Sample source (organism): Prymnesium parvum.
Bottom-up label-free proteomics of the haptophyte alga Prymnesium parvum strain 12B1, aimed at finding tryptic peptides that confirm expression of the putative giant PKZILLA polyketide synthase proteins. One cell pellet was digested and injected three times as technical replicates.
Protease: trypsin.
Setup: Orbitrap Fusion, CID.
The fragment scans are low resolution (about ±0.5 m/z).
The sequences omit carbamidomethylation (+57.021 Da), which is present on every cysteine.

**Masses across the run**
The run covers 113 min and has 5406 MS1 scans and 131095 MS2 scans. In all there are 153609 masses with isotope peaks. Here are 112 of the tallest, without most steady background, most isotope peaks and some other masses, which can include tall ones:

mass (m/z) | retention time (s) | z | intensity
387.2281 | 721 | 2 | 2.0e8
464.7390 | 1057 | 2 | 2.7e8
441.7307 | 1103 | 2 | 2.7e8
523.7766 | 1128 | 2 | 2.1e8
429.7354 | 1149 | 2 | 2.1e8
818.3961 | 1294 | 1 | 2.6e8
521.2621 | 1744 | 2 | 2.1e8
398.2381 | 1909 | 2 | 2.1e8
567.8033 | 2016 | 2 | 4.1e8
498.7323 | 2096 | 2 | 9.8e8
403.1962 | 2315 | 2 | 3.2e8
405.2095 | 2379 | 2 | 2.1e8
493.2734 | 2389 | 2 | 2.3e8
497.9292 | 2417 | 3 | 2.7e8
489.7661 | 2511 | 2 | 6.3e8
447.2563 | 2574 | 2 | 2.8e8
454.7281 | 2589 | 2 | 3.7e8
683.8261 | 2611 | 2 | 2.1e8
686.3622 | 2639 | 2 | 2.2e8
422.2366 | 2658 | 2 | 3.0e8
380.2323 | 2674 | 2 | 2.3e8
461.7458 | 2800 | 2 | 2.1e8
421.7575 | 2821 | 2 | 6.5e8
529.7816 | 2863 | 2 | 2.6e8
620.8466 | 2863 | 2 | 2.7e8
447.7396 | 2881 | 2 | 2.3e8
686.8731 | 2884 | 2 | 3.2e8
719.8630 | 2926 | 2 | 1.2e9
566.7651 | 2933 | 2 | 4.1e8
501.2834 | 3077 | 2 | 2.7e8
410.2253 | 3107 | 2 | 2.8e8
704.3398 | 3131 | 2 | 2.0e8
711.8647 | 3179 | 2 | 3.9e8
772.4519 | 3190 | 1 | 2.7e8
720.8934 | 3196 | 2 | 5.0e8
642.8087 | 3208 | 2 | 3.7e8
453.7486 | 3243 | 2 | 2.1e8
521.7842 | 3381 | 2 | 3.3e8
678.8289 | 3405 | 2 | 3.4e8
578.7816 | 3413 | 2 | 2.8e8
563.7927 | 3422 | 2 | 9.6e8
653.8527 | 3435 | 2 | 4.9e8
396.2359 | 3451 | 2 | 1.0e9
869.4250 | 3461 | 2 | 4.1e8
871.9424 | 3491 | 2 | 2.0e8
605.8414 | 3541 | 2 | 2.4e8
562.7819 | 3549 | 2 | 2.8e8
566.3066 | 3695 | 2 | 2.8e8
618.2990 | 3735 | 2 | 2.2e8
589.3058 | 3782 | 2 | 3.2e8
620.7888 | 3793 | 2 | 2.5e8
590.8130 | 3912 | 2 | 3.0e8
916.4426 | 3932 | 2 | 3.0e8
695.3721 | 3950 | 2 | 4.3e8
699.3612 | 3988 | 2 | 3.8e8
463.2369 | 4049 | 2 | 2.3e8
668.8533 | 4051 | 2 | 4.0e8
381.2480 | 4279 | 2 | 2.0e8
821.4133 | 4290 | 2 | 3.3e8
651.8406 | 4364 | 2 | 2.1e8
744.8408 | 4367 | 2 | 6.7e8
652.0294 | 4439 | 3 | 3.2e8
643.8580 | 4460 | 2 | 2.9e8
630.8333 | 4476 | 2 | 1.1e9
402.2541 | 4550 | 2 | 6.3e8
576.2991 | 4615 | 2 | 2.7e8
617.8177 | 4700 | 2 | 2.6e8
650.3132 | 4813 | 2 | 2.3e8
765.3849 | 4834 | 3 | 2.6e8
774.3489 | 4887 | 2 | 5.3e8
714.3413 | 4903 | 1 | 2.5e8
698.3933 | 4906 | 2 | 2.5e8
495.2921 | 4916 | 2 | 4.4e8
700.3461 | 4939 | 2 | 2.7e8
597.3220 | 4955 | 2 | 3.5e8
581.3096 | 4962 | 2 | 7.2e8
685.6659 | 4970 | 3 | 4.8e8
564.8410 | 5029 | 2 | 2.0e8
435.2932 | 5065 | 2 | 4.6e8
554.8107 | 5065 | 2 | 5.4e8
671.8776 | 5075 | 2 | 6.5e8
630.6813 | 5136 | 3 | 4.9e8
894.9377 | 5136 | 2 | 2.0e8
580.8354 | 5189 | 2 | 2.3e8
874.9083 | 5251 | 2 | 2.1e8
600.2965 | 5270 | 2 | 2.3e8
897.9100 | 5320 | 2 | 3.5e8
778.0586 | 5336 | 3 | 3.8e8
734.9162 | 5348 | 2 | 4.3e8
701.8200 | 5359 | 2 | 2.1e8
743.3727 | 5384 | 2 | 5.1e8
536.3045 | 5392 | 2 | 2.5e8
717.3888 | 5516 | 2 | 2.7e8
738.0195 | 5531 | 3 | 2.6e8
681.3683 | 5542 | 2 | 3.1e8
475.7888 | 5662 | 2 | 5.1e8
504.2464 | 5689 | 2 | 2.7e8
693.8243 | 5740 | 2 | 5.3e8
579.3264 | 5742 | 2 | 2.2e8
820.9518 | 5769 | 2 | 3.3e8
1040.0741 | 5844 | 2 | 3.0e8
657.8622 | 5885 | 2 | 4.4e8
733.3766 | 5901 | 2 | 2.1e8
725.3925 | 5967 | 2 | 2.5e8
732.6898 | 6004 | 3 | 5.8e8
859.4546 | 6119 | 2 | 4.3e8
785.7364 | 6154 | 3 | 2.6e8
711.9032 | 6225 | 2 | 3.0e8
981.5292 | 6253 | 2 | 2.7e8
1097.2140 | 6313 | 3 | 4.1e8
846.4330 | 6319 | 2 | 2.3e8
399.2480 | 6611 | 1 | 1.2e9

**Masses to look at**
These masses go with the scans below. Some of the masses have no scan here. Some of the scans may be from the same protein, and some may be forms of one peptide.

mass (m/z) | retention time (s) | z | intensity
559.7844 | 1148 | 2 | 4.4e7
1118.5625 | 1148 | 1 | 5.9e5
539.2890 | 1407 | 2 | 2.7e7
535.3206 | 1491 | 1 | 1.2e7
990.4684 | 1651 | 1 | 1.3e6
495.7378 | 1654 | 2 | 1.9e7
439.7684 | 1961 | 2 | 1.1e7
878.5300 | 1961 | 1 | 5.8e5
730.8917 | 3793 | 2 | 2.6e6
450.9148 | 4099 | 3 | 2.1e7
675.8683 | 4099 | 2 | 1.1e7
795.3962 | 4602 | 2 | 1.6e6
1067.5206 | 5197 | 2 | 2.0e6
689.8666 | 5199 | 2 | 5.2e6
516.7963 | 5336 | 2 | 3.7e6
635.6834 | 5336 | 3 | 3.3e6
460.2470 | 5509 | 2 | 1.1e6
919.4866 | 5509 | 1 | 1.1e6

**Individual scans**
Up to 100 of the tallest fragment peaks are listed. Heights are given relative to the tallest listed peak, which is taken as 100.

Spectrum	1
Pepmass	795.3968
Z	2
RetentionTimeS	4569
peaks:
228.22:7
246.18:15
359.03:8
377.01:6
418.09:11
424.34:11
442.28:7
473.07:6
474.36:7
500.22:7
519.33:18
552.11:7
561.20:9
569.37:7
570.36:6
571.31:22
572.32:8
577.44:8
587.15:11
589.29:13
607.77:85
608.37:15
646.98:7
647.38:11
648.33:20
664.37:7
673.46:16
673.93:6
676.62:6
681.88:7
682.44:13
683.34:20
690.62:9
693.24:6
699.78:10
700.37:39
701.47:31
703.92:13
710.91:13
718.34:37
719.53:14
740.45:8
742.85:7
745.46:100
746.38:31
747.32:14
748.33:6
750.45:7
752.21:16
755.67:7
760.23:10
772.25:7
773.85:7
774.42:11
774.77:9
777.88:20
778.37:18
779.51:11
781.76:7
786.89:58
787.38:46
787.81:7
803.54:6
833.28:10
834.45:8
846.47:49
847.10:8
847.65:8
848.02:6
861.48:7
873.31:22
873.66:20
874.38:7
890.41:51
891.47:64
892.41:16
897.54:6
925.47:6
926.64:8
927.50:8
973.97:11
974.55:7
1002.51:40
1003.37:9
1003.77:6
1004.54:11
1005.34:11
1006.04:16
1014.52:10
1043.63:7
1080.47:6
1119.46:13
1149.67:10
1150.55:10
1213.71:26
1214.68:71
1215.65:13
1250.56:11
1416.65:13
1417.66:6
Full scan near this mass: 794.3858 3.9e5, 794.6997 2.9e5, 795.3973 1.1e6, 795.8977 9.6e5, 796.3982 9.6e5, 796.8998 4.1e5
Putative peptide: SGTMPLLGSVQTNER, secure, 99%
From: Sec16 Sec23-binding domain-containing protein (AB1Y20_015394, A0AB34K0E0)
Peak annotations:
418.09 y(3)
519.33 y(4)
647.38 y(5)
833.28 y(7)
890.41 y(8)
1213.71 y(11)
607.77 y(11)^2+
246.18 b(3)
377.01 b(4)
587.15 b(6)
700.37 b(7)
228.22 b(3)-H2O
359.03 b(4)-H2O
569.37 b(6)-H2O
682.44 b(7)-H2O
925.47 b(10)-H2O
1043.63 a(11)
786.89 parent-H2O^2+
787.38 parent-NH3^2+

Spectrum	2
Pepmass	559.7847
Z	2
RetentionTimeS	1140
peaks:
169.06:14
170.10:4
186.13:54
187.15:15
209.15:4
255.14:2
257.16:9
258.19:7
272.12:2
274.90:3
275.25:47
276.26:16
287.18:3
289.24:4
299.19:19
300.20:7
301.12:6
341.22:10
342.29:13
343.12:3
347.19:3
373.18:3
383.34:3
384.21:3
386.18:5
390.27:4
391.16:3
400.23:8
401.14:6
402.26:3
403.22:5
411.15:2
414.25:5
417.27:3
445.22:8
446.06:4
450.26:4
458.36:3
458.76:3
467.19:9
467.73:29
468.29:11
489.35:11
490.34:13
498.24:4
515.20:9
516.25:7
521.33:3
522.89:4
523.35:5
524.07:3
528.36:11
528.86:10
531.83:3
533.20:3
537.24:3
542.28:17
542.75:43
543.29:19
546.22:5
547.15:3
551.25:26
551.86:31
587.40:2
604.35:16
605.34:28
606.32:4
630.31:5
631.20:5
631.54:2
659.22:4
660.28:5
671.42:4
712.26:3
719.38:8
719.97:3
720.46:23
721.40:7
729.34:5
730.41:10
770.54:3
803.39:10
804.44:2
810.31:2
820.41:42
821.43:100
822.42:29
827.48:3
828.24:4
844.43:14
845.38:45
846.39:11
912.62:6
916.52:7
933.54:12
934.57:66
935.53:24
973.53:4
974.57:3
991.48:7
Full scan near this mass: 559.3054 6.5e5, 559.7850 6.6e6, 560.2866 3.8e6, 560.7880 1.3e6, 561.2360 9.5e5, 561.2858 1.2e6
Putative peptide: GQITDDVDKK, secure, 99%
From: ATP synthase subunit alpha (AB1Y20_004605, A0AB34IZR1)
Peak annotations:
275.25 y(2)
390.27 y(3)
489.35 y(4)
604.35 y(5)
719.38 y(6)
820.41 y(7)
933.54 y(8)
467.19 y(8)^2+
186.13 b(2)
299.19 b(3)
400.23 b(4)
515.20 b(5)
630.31 b(6)
729.34 b(7)
844.43 b(8)
257.16 y(2)-H2O
803.39 y(7)-NH3
916.52 y(8)-NH3
169.06 b(2)-NH3
498.24 b(5)-NH3
712.26 b(7)-NH3
827.48 b(8)-NH3
804.44 y(7)-NH3 13C

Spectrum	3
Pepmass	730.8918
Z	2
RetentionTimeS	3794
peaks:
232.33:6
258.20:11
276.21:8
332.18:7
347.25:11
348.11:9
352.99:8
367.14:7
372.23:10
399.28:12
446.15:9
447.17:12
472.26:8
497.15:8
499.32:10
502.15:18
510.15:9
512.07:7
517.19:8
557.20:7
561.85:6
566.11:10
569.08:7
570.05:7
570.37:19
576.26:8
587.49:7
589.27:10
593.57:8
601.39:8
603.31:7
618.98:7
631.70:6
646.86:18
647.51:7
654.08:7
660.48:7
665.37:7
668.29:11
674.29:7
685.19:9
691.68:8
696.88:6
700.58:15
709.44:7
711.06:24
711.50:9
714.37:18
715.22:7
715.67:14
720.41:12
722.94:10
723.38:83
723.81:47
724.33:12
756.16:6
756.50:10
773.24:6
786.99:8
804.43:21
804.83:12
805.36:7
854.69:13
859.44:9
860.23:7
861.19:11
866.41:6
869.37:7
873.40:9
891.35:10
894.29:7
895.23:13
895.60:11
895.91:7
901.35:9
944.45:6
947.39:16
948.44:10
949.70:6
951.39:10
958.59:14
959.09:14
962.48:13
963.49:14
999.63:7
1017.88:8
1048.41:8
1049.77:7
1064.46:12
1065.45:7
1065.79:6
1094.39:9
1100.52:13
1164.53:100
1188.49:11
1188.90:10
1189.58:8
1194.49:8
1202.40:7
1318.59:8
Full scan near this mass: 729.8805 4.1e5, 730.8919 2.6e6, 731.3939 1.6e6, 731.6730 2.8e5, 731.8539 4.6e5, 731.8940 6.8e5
Putative peptide: VDELLSTGEVASLK, uncertain, 50%
From: DNA polymerase (AB1Y20_020910, A0AB34JI53), if the peptide is right
Peak annotations:
347.25 y(3)
804.43 y(8)
570.37 b(5)
944.45 b(9)

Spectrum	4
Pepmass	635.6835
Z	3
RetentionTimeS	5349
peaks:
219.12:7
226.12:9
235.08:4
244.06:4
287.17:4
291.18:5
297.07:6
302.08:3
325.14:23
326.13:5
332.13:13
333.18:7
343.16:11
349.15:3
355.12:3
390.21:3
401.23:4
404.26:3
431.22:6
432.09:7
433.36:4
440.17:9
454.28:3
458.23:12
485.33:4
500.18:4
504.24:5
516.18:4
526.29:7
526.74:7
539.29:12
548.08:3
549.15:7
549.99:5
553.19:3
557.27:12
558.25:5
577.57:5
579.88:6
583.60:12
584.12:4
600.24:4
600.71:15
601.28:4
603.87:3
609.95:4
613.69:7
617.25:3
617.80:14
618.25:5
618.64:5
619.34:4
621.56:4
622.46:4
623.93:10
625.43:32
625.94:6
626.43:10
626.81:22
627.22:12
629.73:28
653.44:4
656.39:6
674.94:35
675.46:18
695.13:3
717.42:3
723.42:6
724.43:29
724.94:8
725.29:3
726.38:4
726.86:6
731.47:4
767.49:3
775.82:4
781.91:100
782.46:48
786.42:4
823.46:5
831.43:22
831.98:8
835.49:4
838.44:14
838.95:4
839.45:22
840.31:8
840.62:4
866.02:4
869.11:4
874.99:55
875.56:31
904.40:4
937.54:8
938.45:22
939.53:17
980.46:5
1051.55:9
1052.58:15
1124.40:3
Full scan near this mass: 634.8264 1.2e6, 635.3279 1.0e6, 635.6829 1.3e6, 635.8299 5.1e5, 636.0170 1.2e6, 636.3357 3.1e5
Putative peptide: GVSVDVVPVITDHEIVAR, secure, 99%
From: Sec16 Sec23-binding domain-containing protein (AB1Y20_015394, A0AB34K0E0)
Peak annotations:
839.45 y(7)
625.43 y(11)^2+
674.94 y(12)^2+
781.91 y(14)^2+
831.43 y(15)^2+
874.99 y(16)^2+
244.06 b(3)
343.16 b(4)
557.27 b(6)
656.39 b(7)
226.12 b(3)-H2O
325.14 b(4)-H2O
440.17 b(5)-H2O
539.29 b(6)-H2O
458.23 b(5) or y(4)
629.73 parent-H2O^3+
558.25 b(6) 13C
840.31 y(7) 13C

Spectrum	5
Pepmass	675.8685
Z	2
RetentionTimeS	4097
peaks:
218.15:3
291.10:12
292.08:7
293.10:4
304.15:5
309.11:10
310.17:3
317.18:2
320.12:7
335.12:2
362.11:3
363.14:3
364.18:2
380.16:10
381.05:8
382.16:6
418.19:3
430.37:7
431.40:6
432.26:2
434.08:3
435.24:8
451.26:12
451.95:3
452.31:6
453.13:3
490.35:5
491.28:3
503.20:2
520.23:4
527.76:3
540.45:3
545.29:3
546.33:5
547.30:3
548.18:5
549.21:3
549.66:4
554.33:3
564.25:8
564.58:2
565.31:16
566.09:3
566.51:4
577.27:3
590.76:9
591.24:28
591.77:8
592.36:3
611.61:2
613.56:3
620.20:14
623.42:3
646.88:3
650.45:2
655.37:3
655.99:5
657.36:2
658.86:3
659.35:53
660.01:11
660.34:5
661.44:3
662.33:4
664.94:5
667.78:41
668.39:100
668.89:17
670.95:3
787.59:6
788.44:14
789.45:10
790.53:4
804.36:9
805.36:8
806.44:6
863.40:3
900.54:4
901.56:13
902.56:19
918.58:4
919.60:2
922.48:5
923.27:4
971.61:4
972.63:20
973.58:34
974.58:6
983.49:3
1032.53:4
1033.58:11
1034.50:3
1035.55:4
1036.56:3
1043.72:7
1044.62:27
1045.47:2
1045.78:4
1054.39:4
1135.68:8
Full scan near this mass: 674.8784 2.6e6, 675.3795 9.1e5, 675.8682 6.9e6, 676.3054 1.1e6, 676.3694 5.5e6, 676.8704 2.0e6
Putative peptide: GNHAAILEDIVAK, secure, 99%
From: ATP synthase subunit alpha (AB1Y20_004605, A0AB34IZR1)
Peak annotations:
218.15 y(2)
317.18 y(3)
430.37 y(4)
545.29 y(5)
787.59 y(7)
900.54 y(8)
971.61 y(9)
590.76 y(11)^2+
309.11 b(3)
380.16 b(4)
451.26 b(5)
564.25 b(6)
657.36 y(6)-NH3
291.10 b(3)-H2O
362.11 b(4)-H2O
363.14 b(4)-NH3
434.08 b(5)-NH3
546.33 b(6)-H2O
659.35 b(7)-H2O
788.44 b(8)-H2O
667.78 parent-NH3^2+

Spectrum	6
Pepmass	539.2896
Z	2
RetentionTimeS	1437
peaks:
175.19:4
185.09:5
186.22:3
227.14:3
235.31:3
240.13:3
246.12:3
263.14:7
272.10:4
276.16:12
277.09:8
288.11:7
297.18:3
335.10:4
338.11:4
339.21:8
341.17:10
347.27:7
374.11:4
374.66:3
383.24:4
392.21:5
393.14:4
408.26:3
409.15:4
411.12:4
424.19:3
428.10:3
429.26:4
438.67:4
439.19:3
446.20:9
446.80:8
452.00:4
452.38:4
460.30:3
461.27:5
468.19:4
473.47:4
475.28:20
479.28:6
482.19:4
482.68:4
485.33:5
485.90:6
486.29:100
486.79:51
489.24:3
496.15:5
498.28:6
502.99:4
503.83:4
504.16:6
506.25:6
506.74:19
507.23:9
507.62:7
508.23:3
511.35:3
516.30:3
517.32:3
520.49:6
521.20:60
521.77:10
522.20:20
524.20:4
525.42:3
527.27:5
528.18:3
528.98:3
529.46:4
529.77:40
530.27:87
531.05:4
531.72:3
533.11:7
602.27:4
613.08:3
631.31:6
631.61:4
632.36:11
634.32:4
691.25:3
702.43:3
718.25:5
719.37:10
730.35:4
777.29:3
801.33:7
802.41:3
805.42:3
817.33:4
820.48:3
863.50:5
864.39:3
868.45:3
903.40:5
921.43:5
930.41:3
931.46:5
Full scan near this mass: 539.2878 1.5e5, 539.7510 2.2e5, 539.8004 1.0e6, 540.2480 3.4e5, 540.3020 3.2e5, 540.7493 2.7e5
Putative peptide: no reliable match

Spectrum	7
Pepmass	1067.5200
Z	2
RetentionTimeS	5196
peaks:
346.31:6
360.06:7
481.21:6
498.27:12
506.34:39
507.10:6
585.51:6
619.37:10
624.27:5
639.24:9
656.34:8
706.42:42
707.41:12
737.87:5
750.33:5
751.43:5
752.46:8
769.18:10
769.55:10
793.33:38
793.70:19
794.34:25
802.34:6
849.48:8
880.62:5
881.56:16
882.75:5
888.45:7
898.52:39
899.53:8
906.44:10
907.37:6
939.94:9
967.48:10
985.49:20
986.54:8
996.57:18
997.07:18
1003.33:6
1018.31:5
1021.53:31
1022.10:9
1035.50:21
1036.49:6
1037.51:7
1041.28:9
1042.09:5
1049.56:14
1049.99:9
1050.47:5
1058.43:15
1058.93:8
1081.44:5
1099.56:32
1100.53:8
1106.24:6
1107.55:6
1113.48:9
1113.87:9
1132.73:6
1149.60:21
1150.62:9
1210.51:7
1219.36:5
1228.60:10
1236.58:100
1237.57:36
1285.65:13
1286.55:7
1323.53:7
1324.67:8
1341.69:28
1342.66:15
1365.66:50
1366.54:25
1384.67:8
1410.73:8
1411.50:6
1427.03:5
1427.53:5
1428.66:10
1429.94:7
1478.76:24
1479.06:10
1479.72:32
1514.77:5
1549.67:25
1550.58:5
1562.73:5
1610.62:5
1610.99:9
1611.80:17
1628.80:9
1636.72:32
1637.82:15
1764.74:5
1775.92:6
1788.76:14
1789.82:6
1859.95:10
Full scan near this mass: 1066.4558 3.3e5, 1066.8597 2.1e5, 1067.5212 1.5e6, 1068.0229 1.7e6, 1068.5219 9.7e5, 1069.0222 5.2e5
Putative peptide: AGQLQSALESQDLSSLCAQK, secure, 99%
From: Sec16 Sec23-binding domain-containing protein (AB1Y20_015394, A0AB34K0E0)
Peak annotations:
346.31 y(3)
506.34 y(4)
619.37 y(5)
706.42 y(6)
793.33 y(7)
906.44 y(8)
1021.53 y(9)
1149.60 y(10)
1236.58 y(11)
1365.66 y(12)
1478.76 y(13)
1549.67 y(14)
1636.72 y(15)
1764.74 y(16)
498.27 b(5)
656.34 b(7)
769.55 b(8)
898.52 b(9)
985.49 b(10)
1113.48 b(11)
1228.60 b(12)
1341.69 b(13)
1428.66 b(14)
1628.80 b(16)
1788.76 b(17)
1859.95 b(18)
888.45 y(8)-H2O
481.21 b(5)-NH3
639.24 b(7)-NH3
752.46 b(8)-NH3
880.62 b(9)-H2O
881.56 b(9)-NH3
967.48 b(10)-H2O
1210.51 b(12)-H2O
1324.67 b(13)-NH3
1410.73 b(14)-H2O
1611.80 b(16)-NH3
1058.43 parent-H2O^2+
707.41 y(6) 13C
882.75 b(9)-NH3 13C
899.53 b(9) 13C
907.37 y(8) 13C
986.54 b(10) 13C
1150.62 y(10) 13C
1237.57 y(11) 13C
1342.66 b(13) 13C
1366.54 y(12) 13C
1550.58 y(14) 13C
1637.82 y(15) 13C
1789.82 b(17) 13C

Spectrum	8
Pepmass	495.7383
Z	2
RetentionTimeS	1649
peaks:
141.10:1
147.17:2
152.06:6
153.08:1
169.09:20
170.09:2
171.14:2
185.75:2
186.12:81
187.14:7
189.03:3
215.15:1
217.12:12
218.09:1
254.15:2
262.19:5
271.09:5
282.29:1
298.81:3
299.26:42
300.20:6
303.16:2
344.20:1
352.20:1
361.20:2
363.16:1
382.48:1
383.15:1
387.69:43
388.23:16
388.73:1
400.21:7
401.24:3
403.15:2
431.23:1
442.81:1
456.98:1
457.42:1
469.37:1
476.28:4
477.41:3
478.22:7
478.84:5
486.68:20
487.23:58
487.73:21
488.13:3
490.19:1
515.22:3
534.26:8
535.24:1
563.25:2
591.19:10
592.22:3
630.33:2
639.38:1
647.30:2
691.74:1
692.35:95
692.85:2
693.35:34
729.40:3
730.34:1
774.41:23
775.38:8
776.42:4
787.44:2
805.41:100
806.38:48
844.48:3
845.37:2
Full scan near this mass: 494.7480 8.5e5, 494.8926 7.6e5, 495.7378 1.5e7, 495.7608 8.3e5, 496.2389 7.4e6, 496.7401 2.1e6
Compared with scan 2, this peptide measures about 128.09 Da lighter. The peaks in common include that scan's b(2), b(3), b(4), b(5), b(7) and b(8). Shifted by that mass: scan 2's y(3) to 262.19 (y(2) here), y(5) to 476.28 (y(4) here), y(6) to 591.19 (y(5) here), y(7) to 692.35 (y(6) here), y(8) to 805.41 (y(7) here).
Putative peptide: GQITDDVDK, secure, 99%
From: ATP synthase subunit alpha (AB1Y20_004605, A0AB34IZR1)
Peak annotations:
262.19 y(2)
476.28 y(4)
591.19 y(5)
692.35 y(6)
805.41 y(7)
186.12 b(2)
299.26 b(3)
400.21 b(4)
515.22 b(5)
729.40 b(7)
844.48 b(8)
787.44 y(7)-H2O
169.09 b(2)-NH3
487.23 parent-H2O^2+
401.24 b(4) 13C
592.22 y(5) 13C
730.34 b(7) 13C
806.38 y(7) 13C

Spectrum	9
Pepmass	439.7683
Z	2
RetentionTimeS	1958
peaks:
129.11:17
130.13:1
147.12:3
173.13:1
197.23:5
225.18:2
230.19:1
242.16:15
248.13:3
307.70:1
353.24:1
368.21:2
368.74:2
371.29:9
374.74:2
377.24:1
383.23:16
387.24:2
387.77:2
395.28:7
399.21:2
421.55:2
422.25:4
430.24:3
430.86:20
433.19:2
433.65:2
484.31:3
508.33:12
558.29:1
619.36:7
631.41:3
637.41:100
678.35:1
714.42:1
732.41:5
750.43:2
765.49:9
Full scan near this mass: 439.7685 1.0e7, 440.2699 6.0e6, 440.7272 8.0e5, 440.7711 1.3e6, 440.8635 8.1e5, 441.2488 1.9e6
Putative peptide: LKEIFTK, secure, 99%
From: ATP synthase subunit alpha (AB1Y20_004605, A0AB34IZR1)
Peak annotations:
147.12 y(1)
248.13 y(2)
395.28 y(3)
508.33 y(4)
637.41 y(5)
765.49 y(6)
383.23 y(6)^2+
242.16 b(2)
371.29 b(3)
484.31 b(4)
631.41 b(5)
732.41 b(6)
129.11 y(1)-H2O
619.36 y(5)-H2O
430.86 parent-H2O^2+

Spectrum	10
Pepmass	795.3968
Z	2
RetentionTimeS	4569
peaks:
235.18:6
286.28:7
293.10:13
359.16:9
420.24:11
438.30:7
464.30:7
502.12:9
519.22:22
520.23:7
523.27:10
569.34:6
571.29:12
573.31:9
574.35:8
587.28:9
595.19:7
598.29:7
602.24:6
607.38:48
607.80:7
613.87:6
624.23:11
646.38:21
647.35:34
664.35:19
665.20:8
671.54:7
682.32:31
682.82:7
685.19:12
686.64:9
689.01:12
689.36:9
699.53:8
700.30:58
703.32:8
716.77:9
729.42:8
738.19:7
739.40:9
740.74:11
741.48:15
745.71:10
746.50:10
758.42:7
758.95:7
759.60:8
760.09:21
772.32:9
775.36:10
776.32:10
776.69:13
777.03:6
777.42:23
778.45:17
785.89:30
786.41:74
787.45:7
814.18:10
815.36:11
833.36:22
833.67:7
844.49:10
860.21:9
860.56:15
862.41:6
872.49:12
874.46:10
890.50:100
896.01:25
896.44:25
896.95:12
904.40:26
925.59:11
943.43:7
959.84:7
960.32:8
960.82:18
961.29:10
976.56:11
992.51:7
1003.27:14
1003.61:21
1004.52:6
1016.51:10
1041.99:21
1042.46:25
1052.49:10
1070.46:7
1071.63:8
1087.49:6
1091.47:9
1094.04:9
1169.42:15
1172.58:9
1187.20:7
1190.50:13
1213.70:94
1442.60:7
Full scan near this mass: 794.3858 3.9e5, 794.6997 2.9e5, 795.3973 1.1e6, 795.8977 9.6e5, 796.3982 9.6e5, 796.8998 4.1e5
Same precursor as scan 1 and at about the same time. The peaks in common include scan 1's b(6), b(7), y(4), y(5), y(7), y(8), y(11) and y(11)^2+.
Putative peptide: SGTMPLLGSVQTNER, secure, 99%
From: Sec16 Sec23-binding domain-containing protein (AB1Y20_015394, A0AB34K0E0)
Peak annotations:
519.22 y(4)
647.35 y(5)
833.36 y(7)
890.50 y(8)
1003.61 y(9)
1213.70 y(11)
607.38 y(11)^2+
587.28 b(6)
700.30 b(7)
844.49 b(9)
943.43 b(10)
1071.63 b(11)
1172.58 b(12)
286.28 y(2)-H2O
872.49 y(8)-H2O
359.16 b(4)-H2O
569.34 b(6)-H2O
682.32 b(7)-H2O
739.40 b(8)-H2O
925.59 b(10)-H2O
729.42 y(6)-NH3 or a(8)
786.41 parent-H2O^2+
520.23 y(4) 13C
1004.52 y(9) 13C

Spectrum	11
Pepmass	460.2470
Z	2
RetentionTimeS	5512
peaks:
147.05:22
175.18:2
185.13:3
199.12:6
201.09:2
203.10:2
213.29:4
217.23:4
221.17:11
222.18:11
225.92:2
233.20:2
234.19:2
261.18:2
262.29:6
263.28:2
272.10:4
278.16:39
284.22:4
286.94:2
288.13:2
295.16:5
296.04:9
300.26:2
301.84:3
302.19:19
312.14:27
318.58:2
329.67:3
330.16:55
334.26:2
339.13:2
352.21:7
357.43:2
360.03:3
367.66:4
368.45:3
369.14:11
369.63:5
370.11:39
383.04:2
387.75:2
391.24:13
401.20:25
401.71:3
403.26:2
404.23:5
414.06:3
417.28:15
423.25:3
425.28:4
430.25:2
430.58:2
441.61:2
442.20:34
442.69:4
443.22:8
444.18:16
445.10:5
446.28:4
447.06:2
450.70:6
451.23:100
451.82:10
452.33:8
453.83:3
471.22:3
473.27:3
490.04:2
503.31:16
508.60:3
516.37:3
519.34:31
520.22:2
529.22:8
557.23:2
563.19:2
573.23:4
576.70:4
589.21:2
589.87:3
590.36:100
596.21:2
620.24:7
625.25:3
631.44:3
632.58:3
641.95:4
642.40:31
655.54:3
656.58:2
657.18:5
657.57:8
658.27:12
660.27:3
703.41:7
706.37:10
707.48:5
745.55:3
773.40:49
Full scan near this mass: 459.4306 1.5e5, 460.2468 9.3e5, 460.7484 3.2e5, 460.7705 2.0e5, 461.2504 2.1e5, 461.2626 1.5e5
Putative peptide: [+27.9949]-STIAQLMK, probable, 90%
From: ATP synthase subunit alpha (AB1Y20_004605, A0AB34IZR1)
Peak annotations:
147.05 y(1)
278.16 y(2)
391.24 y(3)
519.34 y(4)
590.36 y(5)
703.41 y(6)
330.16 b(3)
401.20 b(4)
529.22 b(5)
642.40 b(6)
773.40 b(7)
199.12 b(2)-H2O
312.14 b(3)-H2O
302.19 a(3)
451.23 parent-H2O^2+
520.22 y(4) 13C

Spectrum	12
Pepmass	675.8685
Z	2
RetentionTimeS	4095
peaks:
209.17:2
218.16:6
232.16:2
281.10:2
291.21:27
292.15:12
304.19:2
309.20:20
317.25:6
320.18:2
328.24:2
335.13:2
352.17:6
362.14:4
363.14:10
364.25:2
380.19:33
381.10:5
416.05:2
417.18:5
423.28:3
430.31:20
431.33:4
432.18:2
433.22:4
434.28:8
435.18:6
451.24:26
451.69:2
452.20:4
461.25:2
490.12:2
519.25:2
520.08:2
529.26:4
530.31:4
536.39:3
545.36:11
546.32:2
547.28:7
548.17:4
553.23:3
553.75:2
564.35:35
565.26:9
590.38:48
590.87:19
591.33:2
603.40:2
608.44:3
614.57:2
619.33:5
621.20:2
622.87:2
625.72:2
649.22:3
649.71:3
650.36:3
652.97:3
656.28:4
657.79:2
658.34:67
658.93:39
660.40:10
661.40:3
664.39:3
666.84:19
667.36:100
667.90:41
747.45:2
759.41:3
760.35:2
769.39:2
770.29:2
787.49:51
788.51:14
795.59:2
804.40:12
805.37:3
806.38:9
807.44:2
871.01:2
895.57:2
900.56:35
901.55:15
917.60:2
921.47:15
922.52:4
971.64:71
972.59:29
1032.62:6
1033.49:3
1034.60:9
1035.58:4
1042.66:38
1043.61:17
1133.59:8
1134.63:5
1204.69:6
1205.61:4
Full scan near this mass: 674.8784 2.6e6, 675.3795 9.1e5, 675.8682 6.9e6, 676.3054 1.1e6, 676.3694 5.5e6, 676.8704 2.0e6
The same precursor as scan 5 and at about the same time. The peaks in common include scan 5's y(2), y(3), y(4), y(5), y(7), y(8), y(9) and y(11)^2+.
Putative peptide: GNHAAILEDIVAK, secure, 99%
From: ATP synthase subunit alpha (AB1Y20_004605, A0AB34IZR1)
Peak annotations:
218.16 y(2)
317.25 y(3)
430.31 y(4)
545.36 y(5)
787.49 y(7)
900.56 y(8)
971.64 y(9)
1042.66 y(10)
590.38 y(11)^2+
309.20 b(3)
380.19 b(4)
451.24 b(5)
564.35 b(6)
806.38 b(8)
921.47 b(9)
1034.60 b(10)
1133.59 b(11)
1204.69 b(12)
769.39 y(7)-H2O
291.21 b(3)-H2O
362.14 b(4)-H2O
363.14 b(4)-NH3
433.22 b(5)-H2O
434.28 b(5)-NH3
547.28 b(6)-NH3
660.40 b(7)-NH3
352.17 a(4)
423.28 a(5)
667.36 parent-H2O^2+
364.25 b(4)-NH3 13C
381.10 b(4) 13C
431.33 y(4) 13C
565.26 b(6) 13C
661.40 b(7)-NH3 13C
788.51 y(7) 13C
807.44 b(8) 13C
901.55 y(8) 13C
922.52 b(9) 13C
972.59 y(9) 13C
1035.58 b(10) 13C
1043.61 y(10) 13C
1134.63 b(11) 13C
1205.61 b(12) 13C

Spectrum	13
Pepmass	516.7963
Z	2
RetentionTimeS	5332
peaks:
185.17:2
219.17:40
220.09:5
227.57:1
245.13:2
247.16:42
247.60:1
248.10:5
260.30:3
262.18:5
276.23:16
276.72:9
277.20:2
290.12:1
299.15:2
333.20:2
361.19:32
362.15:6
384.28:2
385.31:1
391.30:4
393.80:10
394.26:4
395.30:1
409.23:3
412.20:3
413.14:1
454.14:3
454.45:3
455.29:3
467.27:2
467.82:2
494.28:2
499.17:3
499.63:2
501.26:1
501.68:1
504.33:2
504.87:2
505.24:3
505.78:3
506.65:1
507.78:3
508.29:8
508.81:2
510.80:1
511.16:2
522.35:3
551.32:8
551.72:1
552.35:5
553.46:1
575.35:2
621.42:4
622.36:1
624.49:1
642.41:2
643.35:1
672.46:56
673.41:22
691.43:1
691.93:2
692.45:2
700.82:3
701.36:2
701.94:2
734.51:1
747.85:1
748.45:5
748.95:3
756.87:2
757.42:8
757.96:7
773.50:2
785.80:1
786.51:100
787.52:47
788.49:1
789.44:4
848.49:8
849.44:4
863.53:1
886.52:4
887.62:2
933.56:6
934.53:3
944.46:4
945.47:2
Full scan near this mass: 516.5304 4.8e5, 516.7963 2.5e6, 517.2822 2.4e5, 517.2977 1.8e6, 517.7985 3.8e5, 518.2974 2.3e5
Putative peptide: VFNPALMLK, secure, 99%
From: Sec16 Sec23-binding domain-containing protein (AB1Y20_015394, A0AB34K0E0)
Peak annotations:
260.30 y(2)
391.30 y(3)
504.33 y(4)
672.46 y(6)
786.51 y(7)
393.80 y(7)^2+
933.56 y(8)
467.27 y(8)^2+
247.16 b(2)
361.19 b(3)
642.41 b(6)
773.50 b(7)
886.52 b(8)
219.17 a(2)
362.15 b(3) 13C
643.35 b(6) 13C
673.41 y(6) 13C
787.52 y(7) 13C
887.62 b(8) 13C
934.53 y(8) 13C

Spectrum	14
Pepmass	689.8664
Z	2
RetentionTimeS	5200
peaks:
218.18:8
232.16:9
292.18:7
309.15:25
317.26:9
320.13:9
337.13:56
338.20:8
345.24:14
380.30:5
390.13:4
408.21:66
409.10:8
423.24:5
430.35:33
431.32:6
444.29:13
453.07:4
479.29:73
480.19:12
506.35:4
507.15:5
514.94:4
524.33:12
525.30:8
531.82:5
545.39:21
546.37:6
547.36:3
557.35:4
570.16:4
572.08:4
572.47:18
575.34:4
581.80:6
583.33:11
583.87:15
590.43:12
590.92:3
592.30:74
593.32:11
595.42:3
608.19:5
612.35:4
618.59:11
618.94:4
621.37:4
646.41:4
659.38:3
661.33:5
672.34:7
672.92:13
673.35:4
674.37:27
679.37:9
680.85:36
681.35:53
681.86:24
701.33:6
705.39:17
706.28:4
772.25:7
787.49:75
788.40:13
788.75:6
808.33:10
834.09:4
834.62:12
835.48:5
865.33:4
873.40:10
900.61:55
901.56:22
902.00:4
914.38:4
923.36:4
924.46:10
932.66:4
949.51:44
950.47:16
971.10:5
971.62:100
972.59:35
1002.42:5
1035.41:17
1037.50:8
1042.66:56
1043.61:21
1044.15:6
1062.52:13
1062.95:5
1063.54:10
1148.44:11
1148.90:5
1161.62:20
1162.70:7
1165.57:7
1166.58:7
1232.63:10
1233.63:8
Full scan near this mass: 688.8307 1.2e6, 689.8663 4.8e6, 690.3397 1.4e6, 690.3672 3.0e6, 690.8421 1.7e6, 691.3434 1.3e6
Relative to scan 5, the neutral mass is about 28.00 Da heavier. Shared peaks include that scan's y(2), y(3), y(4), y(5), y(7), y(8), y(9) and y(11)^2+. Shifted by that mass: that scan's b(3) to 337.13, b(4) to 408.21, b(5) to 479.29, b(6) to 592.30.
Putative peptide: [+27.9949]-GNHAAILEDIVAK, favoured, 70%
From: ATP synthase subunit alpha (AB1Y20_004605, A0AB34IZR1), if the peptide is right
Peak annotations:
218.18 y(2)
317.26 y(3)
430.35 y(4)
545.39 y(5)
674.37 y(6)
787.49 y(7)
900.61 y(8)
971.62 y(9)
1042.66 y(10)
590.43 y(11)^2+
337.13 b(3)
408.21 b(4)
479.29 b(5)
592.30 b(6)
705.39 b(7)
949.51 b(9)
1062.52 b(10)
1161.62 b(11)
1232.63 b(12)
320.13 b(3)-NH3
390.13 b(4)-H2O
575.34 b(6)-NH3
309.15 a(3)
380.30 a(4)
680.85 parent-H2O^2+
409.10 b(4) 13C
431.32 y(4) 13C
480.19 b(5) 13C
546.37 y(5) 13C
593.32 b(6) 13C
706.28 b(7) 13C
788.40 y(7) 13C
901.56 y(8) 13C
950.47 b(9) 13C
972.59 y(9) 13C
1043.61 y(10) 13C
1233.63 b(12) 13C

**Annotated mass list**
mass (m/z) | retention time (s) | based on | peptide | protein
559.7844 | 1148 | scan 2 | GQITDDVDKK | ATP synthase subunit alpha (A0AB34IZR1)
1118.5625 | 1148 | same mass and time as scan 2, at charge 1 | GQITDDVDKK | ATP synthase subunit alpha (A0AB34IZR1)
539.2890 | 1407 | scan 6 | unknown | -
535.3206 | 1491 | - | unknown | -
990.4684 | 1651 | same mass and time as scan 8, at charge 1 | GQITDDVDK | ATP synthase subunit alpha (A0AB34IZR1)
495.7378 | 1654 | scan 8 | GQITDDVDK | ATP synthase subunit alpha (A0AB34IZR1)
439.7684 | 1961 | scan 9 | LKEIFTK | ATP synthase subunit alpha (A0AB34IZR1)
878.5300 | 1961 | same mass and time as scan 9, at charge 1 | LKEIFTK | ATP synthase subunit alpha (A0AB34IZR1)
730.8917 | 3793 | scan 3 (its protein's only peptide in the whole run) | VDELLSTGEVASLK (uncertain) | DNA polymerase (A0AB34JI53), if the peptide is right (rests on one peptide)
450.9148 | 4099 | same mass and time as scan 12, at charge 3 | GNHAAILEDIVAK | ATP synthase subunit alpha (A0AB34IZR1)
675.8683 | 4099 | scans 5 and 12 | GNHAAILEDIVAK | ATP synthase subunit alpha (A0AB34IZR1)
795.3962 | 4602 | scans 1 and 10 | SGTMPLLGSVQTNER | Sec16 Sec23-binding domain-containing protein (A0AB34K0E0)
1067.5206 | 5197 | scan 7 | AGQLQSALESQDLSSLCAQK | Sec16 Sec23-binding domain-containing protein (A0AB34K0E0)
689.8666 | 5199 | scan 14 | [+27.9949]-GNHAAILEDIVAK (uncertain) | ATP synthase subunit alpha (A0AB34IZR1), if the peptide is right
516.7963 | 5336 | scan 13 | VFNPALMLK | Sec16 Sec23-binding domain-containing protein (A0AB34K0E0)
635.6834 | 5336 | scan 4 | GVSVDVVPVITDHEIVAR | Sec16 Sec23-binding domain-containing protein (A0AB34K0E0)
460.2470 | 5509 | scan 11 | [+27.9949]-STIAQLMK | ATP synthase subunit alpha (A0AB34IZR1)
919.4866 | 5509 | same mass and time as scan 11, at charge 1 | [+27.9949]-STIAQLMK | ATP synthase subunit alpha (A0AB34IZR1)

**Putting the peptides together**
- Scans 1, 4, 7, 10 and 13: 4 peptides of Sec16 Sec23-binding domain-containing protein (AB1Y20_015394, A0AB34K0E0). These scans cover residues 64-78, 110-118 and 398-435 of its 1052 residues.
- Scans 2, 5, 8, 9, 11 and 12: 5 peptides of ATP synthase subunit alpha (AB1Y20_004605, A0AB34IZR1). These scans cover residues 281-288 and 544-573 of its 580 residues. Scan 14 may belong here too.